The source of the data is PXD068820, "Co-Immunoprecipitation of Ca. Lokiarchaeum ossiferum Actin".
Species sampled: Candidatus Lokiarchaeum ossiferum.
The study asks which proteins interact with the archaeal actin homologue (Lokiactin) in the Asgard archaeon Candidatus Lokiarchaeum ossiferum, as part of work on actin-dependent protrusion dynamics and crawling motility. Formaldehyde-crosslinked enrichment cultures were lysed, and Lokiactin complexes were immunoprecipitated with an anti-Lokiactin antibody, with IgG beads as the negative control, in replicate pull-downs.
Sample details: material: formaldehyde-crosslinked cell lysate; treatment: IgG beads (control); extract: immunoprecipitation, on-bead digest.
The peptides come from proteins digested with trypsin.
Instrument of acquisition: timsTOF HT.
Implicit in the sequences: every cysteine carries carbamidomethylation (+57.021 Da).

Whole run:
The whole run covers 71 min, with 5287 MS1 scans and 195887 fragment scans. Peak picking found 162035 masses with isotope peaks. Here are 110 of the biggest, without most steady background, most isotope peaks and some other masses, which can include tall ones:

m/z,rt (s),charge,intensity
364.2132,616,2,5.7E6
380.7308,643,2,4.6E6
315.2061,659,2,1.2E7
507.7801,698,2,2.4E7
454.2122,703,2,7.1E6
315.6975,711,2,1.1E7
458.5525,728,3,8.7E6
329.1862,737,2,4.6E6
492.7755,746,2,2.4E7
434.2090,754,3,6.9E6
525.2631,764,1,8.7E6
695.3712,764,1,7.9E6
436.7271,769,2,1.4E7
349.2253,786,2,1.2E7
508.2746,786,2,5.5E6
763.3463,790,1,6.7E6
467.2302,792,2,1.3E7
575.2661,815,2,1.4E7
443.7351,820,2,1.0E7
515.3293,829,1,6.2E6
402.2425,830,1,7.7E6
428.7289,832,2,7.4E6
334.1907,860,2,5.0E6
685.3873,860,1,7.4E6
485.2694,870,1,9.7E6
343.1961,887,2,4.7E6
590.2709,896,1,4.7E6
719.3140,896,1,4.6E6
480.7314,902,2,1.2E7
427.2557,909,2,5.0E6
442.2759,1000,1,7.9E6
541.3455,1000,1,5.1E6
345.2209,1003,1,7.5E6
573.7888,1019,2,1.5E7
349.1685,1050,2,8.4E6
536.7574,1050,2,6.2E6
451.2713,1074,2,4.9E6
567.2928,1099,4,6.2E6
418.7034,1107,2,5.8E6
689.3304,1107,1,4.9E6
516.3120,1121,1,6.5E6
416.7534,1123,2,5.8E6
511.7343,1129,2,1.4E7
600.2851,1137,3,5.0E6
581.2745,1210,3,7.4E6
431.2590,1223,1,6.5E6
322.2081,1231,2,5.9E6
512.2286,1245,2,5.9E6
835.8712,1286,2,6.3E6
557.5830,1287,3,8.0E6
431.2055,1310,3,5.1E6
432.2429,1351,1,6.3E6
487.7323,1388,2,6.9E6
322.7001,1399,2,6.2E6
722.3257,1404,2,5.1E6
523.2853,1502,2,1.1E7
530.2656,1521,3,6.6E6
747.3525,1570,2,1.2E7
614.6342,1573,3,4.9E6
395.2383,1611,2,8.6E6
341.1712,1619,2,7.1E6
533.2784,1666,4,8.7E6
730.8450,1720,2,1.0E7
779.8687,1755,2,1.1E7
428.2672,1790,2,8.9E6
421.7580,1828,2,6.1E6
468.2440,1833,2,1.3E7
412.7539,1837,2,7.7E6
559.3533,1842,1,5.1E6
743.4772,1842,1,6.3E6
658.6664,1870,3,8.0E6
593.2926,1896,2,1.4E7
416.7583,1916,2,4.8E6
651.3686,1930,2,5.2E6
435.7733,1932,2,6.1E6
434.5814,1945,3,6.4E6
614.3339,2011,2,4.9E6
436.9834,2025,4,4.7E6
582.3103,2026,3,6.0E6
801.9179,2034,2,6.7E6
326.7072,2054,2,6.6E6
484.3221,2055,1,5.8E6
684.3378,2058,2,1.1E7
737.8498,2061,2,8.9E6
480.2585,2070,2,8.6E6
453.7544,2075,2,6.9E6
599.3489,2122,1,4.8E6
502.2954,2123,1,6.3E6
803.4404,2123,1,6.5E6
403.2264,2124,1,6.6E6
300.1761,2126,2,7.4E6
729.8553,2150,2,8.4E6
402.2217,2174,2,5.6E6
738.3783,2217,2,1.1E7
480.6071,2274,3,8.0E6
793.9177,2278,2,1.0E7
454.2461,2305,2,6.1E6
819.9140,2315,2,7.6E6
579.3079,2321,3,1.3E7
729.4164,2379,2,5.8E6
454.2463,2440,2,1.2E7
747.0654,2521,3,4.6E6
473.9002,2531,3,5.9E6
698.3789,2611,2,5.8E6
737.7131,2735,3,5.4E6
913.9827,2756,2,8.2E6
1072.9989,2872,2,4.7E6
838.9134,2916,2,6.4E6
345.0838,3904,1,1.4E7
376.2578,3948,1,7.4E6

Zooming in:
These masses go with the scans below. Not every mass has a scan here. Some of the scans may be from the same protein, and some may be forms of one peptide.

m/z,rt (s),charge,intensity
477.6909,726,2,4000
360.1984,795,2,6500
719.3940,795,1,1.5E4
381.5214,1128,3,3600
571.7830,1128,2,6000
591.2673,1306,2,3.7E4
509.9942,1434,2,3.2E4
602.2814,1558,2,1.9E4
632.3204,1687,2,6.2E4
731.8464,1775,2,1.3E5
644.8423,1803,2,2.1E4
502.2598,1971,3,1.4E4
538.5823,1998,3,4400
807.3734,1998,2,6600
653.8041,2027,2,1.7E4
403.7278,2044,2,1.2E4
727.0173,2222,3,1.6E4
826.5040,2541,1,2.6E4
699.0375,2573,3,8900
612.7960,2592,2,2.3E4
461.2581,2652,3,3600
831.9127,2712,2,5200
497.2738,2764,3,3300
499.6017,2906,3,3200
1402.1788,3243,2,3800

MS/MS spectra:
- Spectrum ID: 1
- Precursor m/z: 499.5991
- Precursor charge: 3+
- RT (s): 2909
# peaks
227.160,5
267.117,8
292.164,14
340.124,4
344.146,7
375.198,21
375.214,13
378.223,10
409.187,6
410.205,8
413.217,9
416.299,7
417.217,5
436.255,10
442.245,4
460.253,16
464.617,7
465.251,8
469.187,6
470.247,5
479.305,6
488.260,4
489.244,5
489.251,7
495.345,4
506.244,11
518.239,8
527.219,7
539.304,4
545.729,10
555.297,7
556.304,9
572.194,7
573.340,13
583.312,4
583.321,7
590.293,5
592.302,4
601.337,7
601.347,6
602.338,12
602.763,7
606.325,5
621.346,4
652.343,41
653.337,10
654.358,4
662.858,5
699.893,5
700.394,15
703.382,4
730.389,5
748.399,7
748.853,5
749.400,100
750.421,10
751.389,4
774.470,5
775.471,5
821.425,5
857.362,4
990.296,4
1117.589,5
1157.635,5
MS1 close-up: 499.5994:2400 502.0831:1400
Interpretation: no reliable match

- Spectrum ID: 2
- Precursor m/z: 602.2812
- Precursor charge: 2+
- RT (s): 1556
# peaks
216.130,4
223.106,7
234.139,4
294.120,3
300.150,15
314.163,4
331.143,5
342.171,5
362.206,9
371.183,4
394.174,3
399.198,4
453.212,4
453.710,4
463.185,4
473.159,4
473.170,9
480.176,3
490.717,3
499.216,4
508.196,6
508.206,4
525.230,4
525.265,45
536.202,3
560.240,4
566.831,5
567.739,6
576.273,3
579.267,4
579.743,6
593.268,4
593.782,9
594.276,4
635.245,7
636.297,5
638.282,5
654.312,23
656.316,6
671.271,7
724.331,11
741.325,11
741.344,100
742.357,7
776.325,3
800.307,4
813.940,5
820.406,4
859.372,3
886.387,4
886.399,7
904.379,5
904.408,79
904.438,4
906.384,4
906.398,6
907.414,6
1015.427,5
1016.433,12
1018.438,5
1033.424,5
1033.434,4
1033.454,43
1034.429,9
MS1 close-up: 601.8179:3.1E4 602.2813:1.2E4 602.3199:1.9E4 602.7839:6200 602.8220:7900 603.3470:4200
Interpretation: GLEYSEYQSK
Confidence in the match: confident
From: Tungsten-containing aldehyde ferredoxin oxidoreductase (NEF87_000081, A0ABY6HJT9)
Fragment matches:
* 362.206 = y3
* 508.206 = internal-SEYQ
* 525.265 = y4
* 593.268 = p-H2O²⁺
* 636.297 = y5-H2O
* 654.312 = y5
* 741.344 = y6
* 886.399 = y7-H2O
* 904.408 = y7
* 1015.427 = y8-H2O
* 1016.433 = y8-NH3
* 1033.454 = y8

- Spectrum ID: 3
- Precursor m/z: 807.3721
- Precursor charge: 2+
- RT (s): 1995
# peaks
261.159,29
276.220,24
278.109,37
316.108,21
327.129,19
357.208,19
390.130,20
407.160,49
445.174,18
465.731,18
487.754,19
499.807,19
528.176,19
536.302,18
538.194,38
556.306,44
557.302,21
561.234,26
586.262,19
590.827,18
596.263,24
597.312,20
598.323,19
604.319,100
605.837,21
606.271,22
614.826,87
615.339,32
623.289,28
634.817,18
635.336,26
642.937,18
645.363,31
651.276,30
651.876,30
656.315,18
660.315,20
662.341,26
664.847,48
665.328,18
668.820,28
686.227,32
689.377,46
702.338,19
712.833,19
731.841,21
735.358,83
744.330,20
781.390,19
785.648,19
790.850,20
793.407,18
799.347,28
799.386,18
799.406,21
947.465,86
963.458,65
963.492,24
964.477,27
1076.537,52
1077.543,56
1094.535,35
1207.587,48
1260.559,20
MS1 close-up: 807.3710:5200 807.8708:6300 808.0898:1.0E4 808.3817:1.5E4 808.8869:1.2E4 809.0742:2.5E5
Interpretation: YNEMLDIDETDKK
Confidence in the match: fairly confident
From: HTH asnC-type domain-containing protein (NEF87_001996, A0ABY6HQK2)
Fragment matches:
* 278.109 = b2
* 390.130 = b3-NH3
* 407.160 = b3
* 538.194 = b4
* 651.276 = b5
* 660.315 = y11-NH3²⁺
* 668.820 = y11²⁺
* 735.358 = y6
* 963.458 = y8
* 1076.537 = y9
* 1077.543 = y9 isotope
* 1207.587 = y10

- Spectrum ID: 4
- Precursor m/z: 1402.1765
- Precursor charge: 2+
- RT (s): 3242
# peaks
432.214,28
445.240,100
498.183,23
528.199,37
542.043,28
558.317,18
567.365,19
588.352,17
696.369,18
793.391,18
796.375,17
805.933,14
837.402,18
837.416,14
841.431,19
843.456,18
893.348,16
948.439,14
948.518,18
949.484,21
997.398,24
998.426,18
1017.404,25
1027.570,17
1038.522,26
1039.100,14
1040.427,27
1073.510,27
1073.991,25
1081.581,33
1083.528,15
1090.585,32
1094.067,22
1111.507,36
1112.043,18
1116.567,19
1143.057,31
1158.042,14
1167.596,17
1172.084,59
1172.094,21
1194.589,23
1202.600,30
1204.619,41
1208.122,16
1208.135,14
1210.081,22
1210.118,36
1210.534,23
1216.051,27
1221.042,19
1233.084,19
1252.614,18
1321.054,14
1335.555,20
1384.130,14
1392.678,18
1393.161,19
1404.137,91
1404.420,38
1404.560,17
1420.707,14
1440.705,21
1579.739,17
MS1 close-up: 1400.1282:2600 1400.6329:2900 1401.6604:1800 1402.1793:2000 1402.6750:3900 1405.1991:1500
Interpretation: WNDPENEIIIGTGPVCGITQYPGSGK via the M+1 peak
Confidence in the match: tentative
From: Tungsten-containing aldehyde ferredoxin oxidoreductase (NEF87_000081, A0ABY6HJT9), if the peptide is right
Fragment matches:
* 445.240 = y5
* 837.416 = y8
* 998.426 = b8
* 1111.507 = b9
* 1392.678 = p-H2O²⁺
* 1393.161 = p-NH3²⁺
* 1420.707 = y14

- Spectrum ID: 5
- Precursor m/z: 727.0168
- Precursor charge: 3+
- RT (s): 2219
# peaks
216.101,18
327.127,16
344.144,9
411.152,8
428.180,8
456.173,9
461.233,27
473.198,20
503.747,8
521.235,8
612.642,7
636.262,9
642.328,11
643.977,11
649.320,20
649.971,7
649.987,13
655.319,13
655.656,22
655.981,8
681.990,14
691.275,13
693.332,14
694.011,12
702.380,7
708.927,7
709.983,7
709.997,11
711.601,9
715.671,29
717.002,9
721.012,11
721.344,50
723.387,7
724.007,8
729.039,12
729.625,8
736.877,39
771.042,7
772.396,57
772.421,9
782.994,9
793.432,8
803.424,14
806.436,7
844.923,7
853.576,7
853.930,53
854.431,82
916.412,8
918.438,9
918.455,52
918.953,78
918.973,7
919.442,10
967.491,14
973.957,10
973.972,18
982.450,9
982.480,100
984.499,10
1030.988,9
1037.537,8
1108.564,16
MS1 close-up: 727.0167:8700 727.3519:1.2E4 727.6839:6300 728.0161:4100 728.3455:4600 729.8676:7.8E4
Interpretation: TNQEYANLHAAYTQIGQEK
Confidence in the match: confident
From: Chromosome partition protein Smc (NEF87_004941, A0ABY6HYP9)
Fragment matches:
* 216.101 = b2
* 327.127 = b3-NH3
* 456.173 = b4-NH3
* 461.233 = y4
* 473.198 = b4
* 636.262 = b5
* 655.319 = y17³⁺
* 655.656 = y17³⁺ isotope
* 693.332 = y18³⁺
* 702.380 = y6
* 721.012 = p-H2O³⁺
* 721.344 = p-NH3³⁺
* 736.877 = y13²⁺
* 772.396 = y14²⁺
* 803.424 = y7
* 844.923 = y15-H2O²⁺
* 853.930 = y15²⁺
* 854.431 = y15²⁺ isotope
* 916.412 = b8-H2O
* 918.455 = y16²⁺
* 918.953 = y16²⁺ isotope
* 973.972 = y17-NH3²⁺
* 982.480 = y17²⁺
* 1030.988 = y18-NH3²⁺
* 1037.537 = y9
* 1108.564 = y10

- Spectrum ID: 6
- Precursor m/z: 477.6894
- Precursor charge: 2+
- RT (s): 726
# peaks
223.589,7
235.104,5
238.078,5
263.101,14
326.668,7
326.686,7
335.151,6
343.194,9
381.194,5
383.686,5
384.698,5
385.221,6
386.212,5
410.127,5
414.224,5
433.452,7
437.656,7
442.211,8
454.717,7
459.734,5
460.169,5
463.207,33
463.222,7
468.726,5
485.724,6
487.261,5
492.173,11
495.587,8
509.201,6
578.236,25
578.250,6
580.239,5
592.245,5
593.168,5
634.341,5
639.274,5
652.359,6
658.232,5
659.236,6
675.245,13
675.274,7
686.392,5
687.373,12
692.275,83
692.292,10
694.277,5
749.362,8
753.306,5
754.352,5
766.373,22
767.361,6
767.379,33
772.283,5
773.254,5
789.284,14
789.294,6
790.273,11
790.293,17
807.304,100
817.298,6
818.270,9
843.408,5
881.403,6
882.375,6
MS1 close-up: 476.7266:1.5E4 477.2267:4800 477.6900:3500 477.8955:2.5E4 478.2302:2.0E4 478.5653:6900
Interpretation: FDNDQCR
Confidence in the match: confident
From: Tungsten-containing aldehyde ferredoxin oxidoreductase (NEF87_000081, A0ABY6HJT9)
Fragment matches:
* 235.104 = a2
* 263.101 = b2
* 335.151 = y2
* 463.207 = y3
* 492.173 = b4
* 578.236 = y4
* 675.245 = y5-NH3
* 692.275 = y5
* 789.294 = y6-H2O
* 790.273 = y6-NH3
* 807.304 = y6

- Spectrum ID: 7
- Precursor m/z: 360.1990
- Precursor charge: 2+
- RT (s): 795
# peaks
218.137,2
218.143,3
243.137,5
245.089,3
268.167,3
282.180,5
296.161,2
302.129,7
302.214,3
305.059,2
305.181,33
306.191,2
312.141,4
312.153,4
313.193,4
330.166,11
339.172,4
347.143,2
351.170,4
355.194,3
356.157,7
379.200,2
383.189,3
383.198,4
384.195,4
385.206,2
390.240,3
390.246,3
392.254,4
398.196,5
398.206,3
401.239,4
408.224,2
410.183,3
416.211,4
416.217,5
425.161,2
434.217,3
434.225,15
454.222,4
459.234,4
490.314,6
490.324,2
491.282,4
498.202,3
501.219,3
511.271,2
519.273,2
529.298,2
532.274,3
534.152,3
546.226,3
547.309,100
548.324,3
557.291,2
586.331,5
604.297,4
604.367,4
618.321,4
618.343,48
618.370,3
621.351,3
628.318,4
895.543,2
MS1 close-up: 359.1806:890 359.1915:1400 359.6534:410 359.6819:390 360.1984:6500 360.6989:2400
Interpretation: TALESAK
Confidence in the match: fairly confident
From: Chromosome partition protein Smc (NEF87_004941, A0ABY6HYP9)
Fragment matches:
* 268.167 = b3-H2O
* 305.181 = y3
* 312.153 = internal-LES-H2O
* 330.166 = internal-LES
* 416.217 = y4-H2O
* 434.225 = y4
* 529.298 = y5-H2O
* 547.309 = y5
* 618.343 = y6

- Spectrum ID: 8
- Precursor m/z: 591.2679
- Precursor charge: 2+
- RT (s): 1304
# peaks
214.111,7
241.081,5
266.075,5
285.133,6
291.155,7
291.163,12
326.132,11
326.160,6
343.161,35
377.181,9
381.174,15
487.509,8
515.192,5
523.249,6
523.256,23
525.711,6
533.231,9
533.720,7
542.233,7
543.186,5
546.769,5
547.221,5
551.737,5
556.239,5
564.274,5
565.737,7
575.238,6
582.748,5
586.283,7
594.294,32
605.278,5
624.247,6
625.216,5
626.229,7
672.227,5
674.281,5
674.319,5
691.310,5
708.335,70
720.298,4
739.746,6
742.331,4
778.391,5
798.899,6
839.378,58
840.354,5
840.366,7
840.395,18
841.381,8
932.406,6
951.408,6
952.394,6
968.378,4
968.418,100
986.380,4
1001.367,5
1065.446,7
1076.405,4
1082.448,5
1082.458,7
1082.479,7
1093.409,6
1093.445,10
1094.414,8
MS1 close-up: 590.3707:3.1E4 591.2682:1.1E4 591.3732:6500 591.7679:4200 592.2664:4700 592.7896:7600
Interpretation: VNEMNATMGSK
Confidence in the match: confident
From: Chromosome partition protein Smc (NEF87_004941, A0ABY6HYP9)
Fragment matches:
* 291.163 = y3
* 326.132 = b3-NH3
* 343.161 = b3
* 523.256 = y5
* 533.231 = y10-NH3²⁺
* 582.748 = p-NH3²⁺
* 594.294 = y6
* 691.310 = y7-NH3
* 708.335 = y7
* 742.331 = b7-H2O
* 839.378 = y8
* 951.408 = y9-NH3
* 968.418 = y9
* 1065.446 = y10-NH3
* 1082.458 = y10

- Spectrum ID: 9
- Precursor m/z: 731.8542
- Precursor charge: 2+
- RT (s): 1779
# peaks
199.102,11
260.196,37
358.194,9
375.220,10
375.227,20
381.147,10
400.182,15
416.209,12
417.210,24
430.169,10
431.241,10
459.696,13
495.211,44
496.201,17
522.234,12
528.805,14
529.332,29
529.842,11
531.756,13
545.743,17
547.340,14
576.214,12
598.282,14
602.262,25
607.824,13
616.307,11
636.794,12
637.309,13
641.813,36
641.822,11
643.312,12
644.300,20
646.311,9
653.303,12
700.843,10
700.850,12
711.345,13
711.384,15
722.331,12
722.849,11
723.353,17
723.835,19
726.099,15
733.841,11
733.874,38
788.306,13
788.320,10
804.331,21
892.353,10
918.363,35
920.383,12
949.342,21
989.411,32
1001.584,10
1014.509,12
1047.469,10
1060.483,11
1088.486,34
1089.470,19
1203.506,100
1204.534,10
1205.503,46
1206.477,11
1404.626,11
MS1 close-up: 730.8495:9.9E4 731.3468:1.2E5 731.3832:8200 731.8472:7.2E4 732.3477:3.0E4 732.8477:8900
Interpretation: RVCPMCNAVDIK
Confidence in the match: confident
From: Chromosome partition protein Smc (NEF87_004941, A0ABY6HYP9)
Fragment matches:
* 260.196 = y2
* 358.194 = y3-NH3
* 375.227 = y3
* 400.182 = internal-NAVD
* 416.209 = b3
* 459.696 = b7²⁺
* 495.211 = b8²⁺
* 602.262 = b10²⁺
* 616.307 = a5
* 644.300 = b5
* 722.849 = p-H2O²⁺
* 723.353 = p-NH3²⁺
* 804.331 = b6
* 918.363 = b7
* 989.411 = b8
* 1060.483 = a9
* 1088.486 = b9
* 1203.506 = b10

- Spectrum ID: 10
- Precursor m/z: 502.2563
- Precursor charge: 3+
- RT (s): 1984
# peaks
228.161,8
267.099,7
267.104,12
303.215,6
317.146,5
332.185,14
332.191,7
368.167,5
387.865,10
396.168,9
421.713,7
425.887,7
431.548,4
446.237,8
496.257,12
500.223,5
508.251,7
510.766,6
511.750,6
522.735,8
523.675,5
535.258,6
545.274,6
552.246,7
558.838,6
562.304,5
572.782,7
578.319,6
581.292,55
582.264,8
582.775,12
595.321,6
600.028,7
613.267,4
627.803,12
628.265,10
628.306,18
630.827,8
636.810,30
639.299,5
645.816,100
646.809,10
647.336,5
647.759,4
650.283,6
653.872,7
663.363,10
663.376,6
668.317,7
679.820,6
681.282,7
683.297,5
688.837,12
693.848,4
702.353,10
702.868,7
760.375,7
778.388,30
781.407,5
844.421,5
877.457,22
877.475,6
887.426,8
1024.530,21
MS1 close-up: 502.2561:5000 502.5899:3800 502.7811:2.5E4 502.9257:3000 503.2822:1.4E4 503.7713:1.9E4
Interpretation: TIEHFVDSCLRK
Confidence in the match: confident
From: HTH asnC-type domain-containing protein (NEF87_001996, A0ABY6HQK2)
Fragment matches:
* 303.215 = y2
* 332.185 = y5²⁺
* 387.865 = y9³⁺
* 421.713 = b7²⁺
* 496.257 = p-H2O³⁺
* 572.782 = y9-NH3²⁺
* 581.292 = y9²⁺
* 628.306 = b5
* 636.810 = y10-H2O²⁺
* 645.816 = y10²⁺
* 663.363 = y5
* 679.820 = b11²⁺
* 693.848 = y11-NH3²⁺
* 702.353 = y11²⁺
* 760.375 = y6-H2O
* 778.388 = y6
* 877.457 = y7
* 1024.530 = y8

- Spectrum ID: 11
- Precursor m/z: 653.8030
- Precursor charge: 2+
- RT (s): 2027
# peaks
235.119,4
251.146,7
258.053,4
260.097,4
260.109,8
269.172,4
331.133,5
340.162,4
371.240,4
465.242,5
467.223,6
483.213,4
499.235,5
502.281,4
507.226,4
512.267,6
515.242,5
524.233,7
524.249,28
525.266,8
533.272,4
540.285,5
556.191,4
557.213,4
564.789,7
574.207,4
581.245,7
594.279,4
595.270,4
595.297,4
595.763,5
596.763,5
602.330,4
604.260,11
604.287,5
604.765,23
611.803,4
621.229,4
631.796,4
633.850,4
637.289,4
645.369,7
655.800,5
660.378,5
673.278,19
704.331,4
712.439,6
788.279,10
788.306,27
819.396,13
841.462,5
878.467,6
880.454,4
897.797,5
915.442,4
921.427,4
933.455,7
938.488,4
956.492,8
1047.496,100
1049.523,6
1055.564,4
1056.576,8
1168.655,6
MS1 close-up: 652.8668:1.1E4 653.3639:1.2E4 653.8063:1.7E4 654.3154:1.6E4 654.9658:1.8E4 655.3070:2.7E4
Interpretation: VCPMCNAVDIK
Confidence in the match: fairly confident
From: Chromosome partition protein Smc (NEF87_004941, A0ABY6HYP9)
Fragment matches:
* 260.109 = b2
* 515.242 = y9-H2O²⁺
* 524.249 = y9²⁺
* 574.207 = internal-PMCNA
* 595.270 = y10-H2O²⁺
* 595.763 = y10-NH3²⁺
* 604.260 = y10²⁺
* 673.278 = internal-PMCNAV
* 819.396 = y7
* 1047.496 = y9

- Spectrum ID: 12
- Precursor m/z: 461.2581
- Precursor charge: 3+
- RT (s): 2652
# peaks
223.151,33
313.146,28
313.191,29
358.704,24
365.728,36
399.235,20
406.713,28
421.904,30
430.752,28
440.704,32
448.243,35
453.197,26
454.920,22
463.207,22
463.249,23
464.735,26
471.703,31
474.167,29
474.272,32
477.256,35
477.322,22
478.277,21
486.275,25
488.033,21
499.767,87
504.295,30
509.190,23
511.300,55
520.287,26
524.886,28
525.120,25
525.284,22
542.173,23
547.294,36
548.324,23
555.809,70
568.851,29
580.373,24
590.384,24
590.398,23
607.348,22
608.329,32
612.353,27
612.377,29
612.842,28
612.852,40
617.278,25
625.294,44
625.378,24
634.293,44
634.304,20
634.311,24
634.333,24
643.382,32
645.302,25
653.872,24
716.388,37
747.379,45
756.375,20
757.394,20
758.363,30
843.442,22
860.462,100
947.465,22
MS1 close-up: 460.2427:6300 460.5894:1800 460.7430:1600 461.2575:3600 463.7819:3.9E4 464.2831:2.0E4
Interpretation: GTLLHLLNNQMK
Confidence in the match: fairly confident
From: DinB family protein (NEF87_002672, A0ABY6HVK1)
Fragment matches:
* 365.728 = b7-H2O²⁺
* 478.277 = internal-HLLN
* 504.295 = b5-H2O
* 547.294 = y9-NH3²⁺
* 555.809 = y9²⁺
* 612.353 = y10²⁺
* 612.852 = y10²⁺ isotope
* 617.278 = y5-NH3
* 634.293 = y5
* 653.872 = y11-H2O²⁺
* 747.379 = y6
* 843.442 = y7-NH3
* 860.462 = y7

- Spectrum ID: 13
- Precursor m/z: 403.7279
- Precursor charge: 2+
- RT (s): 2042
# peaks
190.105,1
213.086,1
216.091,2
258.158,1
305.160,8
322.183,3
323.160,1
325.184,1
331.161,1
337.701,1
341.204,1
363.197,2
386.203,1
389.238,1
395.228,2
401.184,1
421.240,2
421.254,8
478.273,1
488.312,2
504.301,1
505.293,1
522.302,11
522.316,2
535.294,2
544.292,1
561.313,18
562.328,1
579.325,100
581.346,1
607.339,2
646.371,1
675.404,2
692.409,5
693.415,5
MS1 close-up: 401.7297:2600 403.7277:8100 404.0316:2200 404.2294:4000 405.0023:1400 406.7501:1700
Interpretation: GGIGTVFR
Confidence in the match: confident
From: Tungsten-containing aldehyde ferredoxin oxidoreductase (NEF87_000081, A0ABY6HJT9)
Fragment matches:
* 305.160 = y2-NH3
* 322.183 = y2
* 337.701 = y6-H2O²⁺
* 386.203 = b5
* 421.254 = y3
* 522.302 = y4
* 561.313 = y5-H2O
* 579.325 = y5
* 692.409 = y6

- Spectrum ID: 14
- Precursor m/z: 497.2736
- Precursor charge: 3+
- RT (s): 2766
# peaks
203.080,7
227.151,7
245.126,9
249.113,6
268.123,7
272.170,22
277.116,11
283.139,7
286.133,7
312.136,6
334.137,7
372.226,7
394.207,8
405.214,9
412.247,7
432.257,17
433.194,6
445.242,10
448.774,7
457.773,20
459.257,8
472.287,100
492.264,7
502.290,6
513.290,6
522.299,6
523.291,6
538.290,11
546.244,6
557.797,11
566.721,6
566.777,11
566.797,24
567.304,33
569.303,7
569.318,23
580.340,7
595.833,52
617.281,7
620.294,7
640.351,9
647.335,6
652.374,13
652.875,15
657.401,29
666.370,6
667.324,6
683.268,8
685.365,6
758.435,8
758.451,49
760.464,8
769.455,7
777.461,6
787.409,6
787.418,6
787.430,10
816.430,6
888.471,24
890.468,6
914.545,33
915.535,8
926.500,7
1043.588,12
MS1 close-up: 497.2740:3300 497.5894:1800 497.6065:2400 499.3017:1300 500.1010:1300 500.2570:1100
Interpretation: WIFEGVTGKPLSR
Confidence in the match: confident
From: Tungsten-containing aldehyde ferredoxin oxidoreductase (NEF87_000081, A0ABY6HJT9)
Fragment matches:
* 245.126 = y2-NH3
* 277.116 = internal-FE
* 448.774 = y9-H2O²⁺
* 457.773 = y9²⁺
* 472.287 = y4
* 513.290 = y10-H2O²⁺
* 522.299 = y10²⁺
* 595.833 = y11²⁺
* 652.374 = y12²⁺
* 652.875 = y12²⁺ isotope
* 657.401 = y6
* 758.451 = y7
* 914.545 = y9
* 1043.588 = y10

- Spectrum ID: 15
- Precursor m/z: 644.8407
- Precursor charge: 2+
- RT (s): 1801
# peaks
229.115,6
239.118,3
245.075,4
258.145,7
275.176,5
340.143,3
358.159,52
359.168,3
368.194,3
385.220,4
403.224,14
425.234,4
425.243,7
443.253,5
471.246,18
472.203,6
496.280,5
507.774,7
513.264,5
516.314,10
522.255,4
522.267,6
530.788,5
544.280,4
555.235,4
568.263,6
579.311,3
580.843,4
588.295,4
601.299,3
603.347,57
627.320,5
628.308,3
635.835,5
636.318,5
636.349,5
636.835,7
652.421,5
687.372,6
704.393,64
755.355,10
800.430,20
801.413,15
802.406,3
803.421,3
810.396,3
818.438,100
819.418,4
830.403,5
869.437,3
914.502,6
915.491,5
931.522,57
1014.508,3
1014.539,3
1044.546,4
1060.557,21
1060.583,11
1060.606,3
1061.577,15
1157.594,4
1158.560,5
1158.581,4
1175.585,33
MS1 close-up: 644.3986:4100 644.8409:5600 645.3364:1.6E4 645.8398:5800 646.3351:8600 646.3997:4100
Interpretation: IDELNTSLQQK
Confidence in the match: confident
From: Chromosome partition protein Smc (NEF87_004941, A0ABY6HYP9)
Fragment matches:
* 229.115 = b2
* 245.075 = internal-DE
* 258.145 = y2-NH3
* 275.176 = y2
* 358.159 = b3
* 385.220 = y3-H2O
* 403.224 = y3
* 443.253 = a4
* 471.246 = b4
* 472.203 = internal-DELN
* 516.314 = y4
* 522.267 = y9-NH3²⁺
* 530.788 = y9²⁺
* 568.263 = b5-NH3
* 588.295 = y10²⁺
* 603.347 = y5
* 635.835 = p-H2O²⁺
* 636.318 = p-NH3²⁺
* 687.372 = y6-NH3
* 704.393 = y6
* 755.355 = b7-H2O
* 800.430 = y7-H2O
* 801.413 = y7-NH3
* 818.438 = y7
* 869.437 = b8-NH3
* 914.502 = y8-NH3
* 931.522 = y8
* 1014.508 = b9
* 1060.557 = y9
* 1157.594 = y10-H2O
* 1158.560 = y10-NH3
* 1175.585 = y10

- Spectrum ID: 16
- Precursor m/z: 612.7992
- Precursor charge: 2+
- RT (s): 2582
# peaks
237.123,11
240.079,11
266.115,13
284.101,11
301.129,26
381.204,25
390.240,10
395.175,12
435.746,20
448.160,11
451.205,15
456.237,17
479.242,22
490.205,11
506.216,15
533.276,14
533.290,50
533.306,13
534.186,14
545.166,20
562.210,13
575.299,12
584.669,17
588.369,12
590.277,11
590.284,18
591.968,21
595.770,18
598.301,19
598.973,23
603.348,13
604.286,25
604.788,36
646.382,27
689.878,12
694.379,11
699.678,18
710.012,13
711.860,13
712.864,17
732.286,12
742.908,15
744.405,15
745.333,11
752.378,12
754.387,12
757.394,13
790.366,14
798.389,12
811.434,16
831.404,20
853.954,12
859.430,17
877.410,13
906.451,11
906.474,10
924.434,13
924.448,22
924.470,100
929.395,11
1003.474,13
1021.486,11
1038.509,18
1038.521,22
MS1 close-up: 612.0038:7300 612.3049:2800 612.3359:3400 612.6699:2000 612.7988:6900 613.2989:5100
Interpretation: WNYDLGSIEK
Confidence in the match: confident
From: Tungsten-containing aldehyde ferredoxin oxidoreductase (NEF87_000081, A0ABY6HJT9)
Fragment matches:
* 284.101 = b2-NH3
* 301.129 = b2
* 381.204 = y7²⁺
* 533.290 = y5
* 604.286 = p-NH3²⁺
* 604.788 = p-NH3²⁺ isotope
* 646.382 = y6
* 732.286 = b6-NH3
* 906.451 = y8-H2O
* 924.470 = y8
* 1021.486 = y9-NH3
* 1038.509 = y9

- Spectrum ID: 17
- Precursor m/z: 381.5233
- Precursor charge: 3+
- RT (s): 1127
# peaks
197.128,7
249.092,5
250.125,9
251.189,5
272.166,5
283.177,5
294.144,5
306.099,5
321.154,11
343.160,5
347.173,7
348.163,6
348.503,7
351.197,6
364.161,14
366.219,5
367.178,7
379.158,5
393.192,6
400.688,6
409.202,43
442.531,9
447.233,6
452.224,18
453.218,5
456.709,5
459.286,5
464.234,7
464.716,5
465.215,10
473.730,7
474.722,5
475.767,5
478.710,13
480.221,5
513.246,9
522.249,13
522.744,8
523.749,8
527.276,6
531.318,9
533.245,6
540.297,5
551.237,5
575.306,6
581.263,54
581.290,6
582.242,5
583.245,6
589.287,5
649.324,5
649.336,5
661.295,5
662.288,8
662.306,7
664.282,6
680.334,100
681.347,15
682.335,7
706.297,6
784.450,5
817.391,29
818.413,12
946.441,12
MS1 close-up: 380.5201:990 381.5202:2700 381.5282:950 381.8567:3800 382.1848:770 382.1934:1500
Interpretation: VPEHVENYR
Confidence in the match: confident
From: Tungsten-containing aldehyde ferredoxin oxidoreductase (NEF87_000081, A0ABY6HJT9)
Fragment matches:
* 197.128 = b2
* 321.154 = y2-NH3
* 343.160 = internal-VEN
* 348.503 = y8³⁺
* 364.161 = internal-PEH
* 400.688 = y6-NH3²⁺
* 409.202 = y6²⁺
* 452.224 = y3
* 464.716 = y7-H2O²⁺
* 465.215 = y7-NH3²⁺
* 473.730 = y7²⁺
* 480.221 = internal-HVEN
* 513.246 = y8-H2O²⁺
* 522.249 = y8²⁺
* 581.263 = y4
* 680.334 = y5
* 817.391 = y6
* 946.441 = y7

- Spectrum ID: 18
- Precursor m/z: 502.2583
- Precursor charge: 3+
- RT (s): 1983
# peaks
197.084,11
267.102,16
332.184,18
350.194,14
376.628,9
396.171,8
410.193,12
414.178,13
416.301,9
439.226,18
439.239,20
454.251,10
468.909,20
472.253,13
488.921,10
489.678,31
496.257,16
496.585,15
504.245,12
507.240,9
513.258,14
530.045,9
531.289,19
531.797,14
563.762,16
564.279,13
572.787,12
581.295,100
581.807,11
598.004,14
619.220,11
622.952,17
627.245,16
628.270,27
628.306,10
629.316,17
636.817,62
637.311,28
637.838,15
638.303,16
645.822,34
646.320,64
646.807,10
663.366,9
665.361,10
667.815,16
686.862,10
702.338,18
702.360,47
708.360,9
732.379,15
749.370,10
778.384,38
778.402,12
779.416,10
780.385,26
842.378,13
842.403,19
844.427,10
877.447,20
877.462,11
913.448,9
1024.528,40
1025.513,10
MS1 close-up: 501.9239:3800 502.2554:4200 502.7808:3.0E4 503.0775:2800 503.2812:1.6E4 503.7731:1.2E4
The same precursor as scan 10 and at about the same time. Shared peaks include that scan's y5, y5²⁺, y6, y7, y8, y9²⁺, y10²⁺ and y11²⁺.
Interpretation: TIEHFVDSCLRK
Confidence in the match: confident
From: HTH asnC-type domain-containing protein (NEF87_001996, A0ABY6HQK2)
Fragment matches:
* 332.184 = y5²⁺
* 414.178 = internal-EHF
* 416.301 = y3
* 439.226 = y7²⁺
* 496.257 = p-H2O³⁺
* 496.585 = p-NH3³⁺
* 504.245 = y8-NH3²⁺
* 572.787 = y9-NH3²⁺
* 581.295 = y9²⁺
* 628.306 = b5
* 636.817 = y10-H2O²⁺
* 637.311 = y10-NH3²⁺
* 645.822 = y10²⁺
* 663.366 = y5
* 702.360 = y11²⁺
* 778.384 = y6
* 842.403 = b7
* 877.462 = y7
* 1024.528 = y8

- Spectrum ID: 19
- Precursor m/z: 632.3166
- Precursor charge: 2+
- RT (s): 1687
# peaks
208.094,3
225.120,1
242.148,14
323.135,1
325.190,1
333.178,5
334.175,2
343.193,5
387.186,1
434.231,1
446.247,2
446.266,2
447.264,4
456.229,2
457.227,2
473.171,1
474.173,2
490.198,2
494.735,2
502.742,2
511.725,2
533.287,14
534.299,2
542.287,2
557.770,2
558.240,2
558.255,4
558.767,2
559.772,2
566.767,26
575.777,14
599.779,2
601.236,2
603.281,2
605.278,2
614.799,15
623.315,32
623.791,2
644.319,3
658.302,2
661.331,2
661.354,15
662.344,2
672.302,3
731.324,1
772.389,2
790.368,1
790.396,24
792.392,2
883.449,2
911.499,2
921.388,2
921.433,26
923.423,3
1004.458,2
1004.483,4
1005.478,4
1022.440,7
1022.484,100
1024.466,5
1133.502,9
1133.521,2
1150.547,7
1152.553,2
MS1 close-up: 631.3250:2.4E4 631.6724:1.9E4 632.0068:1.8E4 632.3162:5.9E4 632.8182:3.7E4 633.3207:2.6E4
Interpretation: IQTMEQSLGEK
Confidence in the match: confident
From: Chromosome partition protein Smc (NEF87_004941, A0ABY6HYP9)
Fragment matches:
* 225.120 = b2-NH3
* 242.148 = b2
* 325.190 = b3-H2O
* 333.178 = y3
* 343.193 = b3
* 387.186 = y7-NH3²⁺
* 446.266 = y4
* 456.229 = b4-H2O
* 490.198 = internal-QTME
* 502.742 = y9-H2O²⁺
* 533.287 = y5
* 566.767 = y10-H2O²⁺
* 575.777 = y10²⁺
* 603.281 = b5
* 623.315 = p-H2O²⁺
* 623.791 = p-NH3²⁺
* 644.319 = y6-NH3
* 661.354 = y6
* 772.389 = y7-H2O
* 790.396 = y7
* 921.433 = y8
* 1004.483 = y9-H2O
* 1005.478 = y9-H2O isotope
* 1022.484 = y9
* 1133.521 = y10-NH3
* 1150.547 = y10

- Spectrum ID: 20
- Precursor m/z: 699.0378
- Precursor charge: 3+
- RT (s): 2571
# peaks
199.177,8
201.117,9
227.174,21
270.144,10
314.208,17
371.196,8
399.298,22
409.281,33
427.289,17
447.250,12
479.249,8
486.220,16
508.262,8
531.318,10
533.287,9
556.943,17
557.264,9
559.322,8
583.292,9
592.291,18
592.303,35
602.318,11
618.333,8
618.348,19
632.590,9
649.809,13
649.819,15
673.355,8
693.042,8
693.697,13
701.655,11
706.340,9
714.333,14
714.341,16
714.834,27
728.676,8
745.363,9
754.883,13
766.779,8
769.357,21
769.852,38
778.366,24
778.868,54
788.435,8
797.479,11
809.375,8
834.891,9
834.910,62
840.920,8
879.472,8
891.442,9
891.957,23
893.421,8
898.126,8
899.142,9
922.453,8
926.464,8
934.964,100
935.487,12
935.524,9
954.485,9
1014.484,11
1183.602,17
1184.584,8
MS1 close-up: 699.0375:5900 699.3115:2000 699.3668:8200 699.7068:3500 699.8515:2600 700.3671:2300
Interpretation: IISILQEDPETTHSAIAEK
Confidence in the match: confident
From: HTH asnC-type domain-containing protein (NEF87_001996, A0ABY6HQK2)
Fragment matches:
* 199.177 = a2
* 227.174 = b2
* 314.208 = b3
* 371.196 = internal-LQE
* 399.298 = a4
* 409.281 = b4-H2O
* 427.289 = b4
* 479.249 = y9²⁺
* 486.220 = internal-LQED
* 531.318 = y5
* 583.292 = y11-H2O²⁺
* 592.303 = y11²⁺
* 618.348 = y6
* 649.819 = y12²⁺
* 693.042 = p-H2O³⁺
* 714.333 = y13²⁺
* 769.357 = y14-H2O²⁺
* 769.852 = y14-NH3²⁺
* 778.366 = y14²⁺
* 797.479 = b7
* 834.910 = y15²⁺
* 891.442 = y16²⁺
* 926.464 = y17-NH3²⁺
* 934.964 = y17²⁺
* 1183.602 = y11

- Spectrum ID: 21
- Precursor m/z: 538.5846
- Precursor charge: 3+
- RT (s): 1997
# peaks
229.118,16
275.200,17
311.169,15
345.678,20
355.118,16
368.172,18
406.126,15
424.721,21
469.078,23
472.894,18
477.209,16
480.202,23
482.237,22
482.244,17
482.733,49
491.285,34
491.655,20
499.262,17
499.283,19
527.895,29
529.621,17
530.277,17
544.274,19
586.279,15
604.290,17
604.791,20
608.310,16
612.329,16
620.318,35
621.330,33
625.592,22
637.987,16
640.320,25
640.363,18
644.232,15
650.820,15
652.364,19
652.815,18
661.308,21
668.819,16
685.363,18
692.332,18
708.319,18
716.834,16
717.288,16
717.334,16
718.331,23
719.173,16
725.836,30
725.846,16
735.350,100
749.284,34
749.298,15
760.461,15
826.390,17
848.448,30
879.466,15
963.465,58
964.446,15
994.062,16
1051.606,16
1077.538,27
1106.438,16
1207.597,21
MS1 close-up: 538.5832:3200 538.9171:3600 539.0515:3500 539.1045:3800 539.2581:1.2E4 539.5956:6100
Same neutral mass as scan 3, in a different charge state and at about the same time. Recurring here: scan 3's y6, y8, y10 and y11²⁺.
Interpretation: YNEMLDIDETDKK
Confidence in the match: confident
From: HTH asnC-type domain-containing protein (NEF87_001996, A0ABY6HQK2)
Fragment matches:
* 368.172 = y6²⁺
* 424.721 = y7²⁺
* 482.237 = y8²⁺
* 491.285 = y4
* 604.290 = y10²⁺
* 604.791 = y10²⁺ isotope
* 620.318 = y5
* 668.819 = y11²⁺
* 716.834 = y12-H2O²⁺
* 717.334 = y6-H2O
* 718.331 = y6-NH3
* 725.836 = y12²⁺
* 735.350 = y6
* 749.284 = b6-NH3
* 848.448 = y7
* 963.465 = y8
* 1106.438 = b9-NH3
* 1207.597 = y10

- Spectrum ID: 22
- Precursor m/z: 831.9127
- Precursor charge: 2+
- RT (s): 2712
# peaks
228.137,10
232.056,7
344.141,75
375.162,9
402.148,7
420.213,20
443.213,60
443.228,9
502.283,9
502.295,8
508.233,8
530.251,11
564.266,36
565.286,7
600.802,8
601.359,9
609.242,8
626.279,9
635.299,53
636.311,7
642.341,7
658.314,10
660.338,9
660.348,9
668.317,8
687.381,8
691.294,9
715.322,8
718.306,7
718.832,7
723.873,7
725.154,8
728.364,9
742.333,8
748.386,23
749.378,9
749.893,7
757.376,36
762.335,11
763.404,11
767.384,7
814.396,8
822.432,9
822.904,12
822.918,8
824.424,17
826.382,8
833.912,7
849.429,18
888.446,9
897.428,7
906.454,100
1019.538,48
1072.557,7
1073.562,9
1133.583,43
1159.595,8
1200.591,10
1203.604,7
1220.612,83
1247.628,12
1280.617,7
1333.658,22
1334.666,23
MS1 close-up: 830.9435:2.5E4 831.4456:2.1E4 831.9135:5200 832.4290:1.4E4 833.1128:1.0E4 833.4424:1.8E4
Interpretation: DDLVSNLGTIAGSGSEK
Confidence in the match: confident
From: Chaperone protein HtpG (NEF87_004719, A0ABY6I159)
Fragment matches:
* 228.137 = internal-NL
* 344.141 = b3
* 420.213 = y4
* 443.213 = b4
* 530.251 = b5
* 564.266 = y6
* 626.279 = b6-H2O
* 635.299 = y7
* 660.348 = y14²⁺
* 748.386 = y8
* 757.376 = b7
* 814.396 = b8
* 822.904 = p-H2O²⁺
* 849.429 = y9
* 888.446 = y10-H2O
* 897.428 = b9-H2O
* 906.454 = y10
* 1019.538 = y11
* 1133.583 = y12
* 1203.604 = y13-NH3
* 1220.612 = y13

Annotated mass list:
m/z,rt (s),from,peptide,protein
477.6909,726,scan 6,FDNDQCR,Tungsten-containing aldehyde ferredoxin oxidoreductase (A0ABY6HJT9)
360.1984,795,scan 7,TALESAK,Chromosome partition protein Smc (A0ABY6HYP9)
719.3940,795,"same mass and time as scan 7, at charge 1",TALESAK,Chromosome partition protein Smc (A0ABY6HYP9)
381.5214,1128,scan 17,VPEHVENYR,Tungsten-containing aldehyde ferredoxin oxidoreductase (A0ABY6HJT9)
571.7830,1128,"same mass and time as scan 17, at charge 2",VPEHVENYR,Tungsten-containing aldehyde ferredoxin oxidoreductase (A0ABY6HJT9)
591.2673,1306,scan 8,VNEMNATMGSK,Chromosome partition protein Smc (A0ABY6HYP9)
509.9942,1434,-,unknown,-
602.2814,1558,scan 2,GLEYSEYQSK,Tungsten-containing aldehyde ferredoxin oxidoreductase (A0ABY6HJT9)
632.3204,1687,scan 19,IQTMEQSLGEK,Chromosome partition protein Smc (A0ABY6HYP9)
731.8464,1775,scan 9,RVCPMCNAVDIK,Chromosome partition protein Smc (A0ABY6HYP9)
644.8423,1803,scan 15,IDELNTSLQQK,Chromosome partition protein Smc (A0ABY6HYP9)
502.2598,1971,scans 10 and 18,TIEHFVDSCLRK,HTH asnC-type domain-containing protein (A0ABY6HQK2)
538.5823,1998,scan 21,YNEMLDIDETDKK,HTH asnC-type domain-containing protein (A0ABY6HQK2)
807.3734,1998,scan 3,YNEMLDIDETDKK,HTH asnC-type domain-containing protein (A0ABY6HQK2)
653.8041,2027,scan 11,VCPMCNAVDIK,Chromosome partition protein Smc (A0ABY6HYP9)
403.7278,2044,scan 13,GGIGTVFR,Tungsten-containing aldehyde ferredoxin oxidoreductase (A0ABY6HJT9)
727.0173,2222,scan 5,TNQEYANLHAAYTQIGQEK,Chromosome partition protein Smc (A0ABY6HYP9)
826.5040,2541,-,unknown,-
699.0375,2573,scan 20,IISILQEDPETTHSAIAEK,HTH asnC-type domain-containing protein (A0ABY6HQK2)
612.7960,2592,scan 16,WNYDLGSIEK,Tungsten-containing aldehyde ferredoxin oxidoreductase (A0ABY6HJT9)
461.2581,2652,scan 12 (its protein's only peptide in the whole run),GTLLHLLNNQMK,DinB family protein (A0ABY6HVK1) (rests on one peptide)
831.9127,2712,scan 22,DDLVSNLGTIAGSGSEK,Chaperone protein HtpG (A0ABY6I159)
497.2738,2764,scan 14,WIFEGVTGKPLSR,Tungsten-containing aldehyde ferredoxin oxidoreductase (A0ABY6HJT9)
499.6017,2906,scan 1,unknown,-
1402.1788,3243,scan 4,WNDPENEIIIGTGPVCGITQYPGSGK via the M+1 peak (uncertain),"Tungsten-containing aldehyde ferredoxin oxidoreductase (A0ABY6HJT9), if the peptide is right"

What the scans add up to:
- Scans 2, 6, 13, 14, 16 and 17: 6 peptides of Tungsten-containing aldehyde ferredoxin oxidoreductase (NEF87_000081, A0ABY6HJT9). These scans cover residues 16-25, 225-232, 273-279, 483-492 and 574-595 of its 720 residues. Scan 4 may belong here too.
- Scans 3, 10, 18, 20 and 21: 3 peptides of HTH asnC-type domain-containing protein (NEF87_001996, A0ABY6HQK2). These scans cover residues 3-34 and 116-127 of its 181 residues.
- Scans 5, 7, 8, 9, 11, 15 and 19: 7 peptides of Chromosome partition protein Smc (NEF87_004941, A0ABY6HYP9). These scans cover residues 89-107, 122-128, 230-240, 262-272, 283-293 and 362-373 of its 404 residues.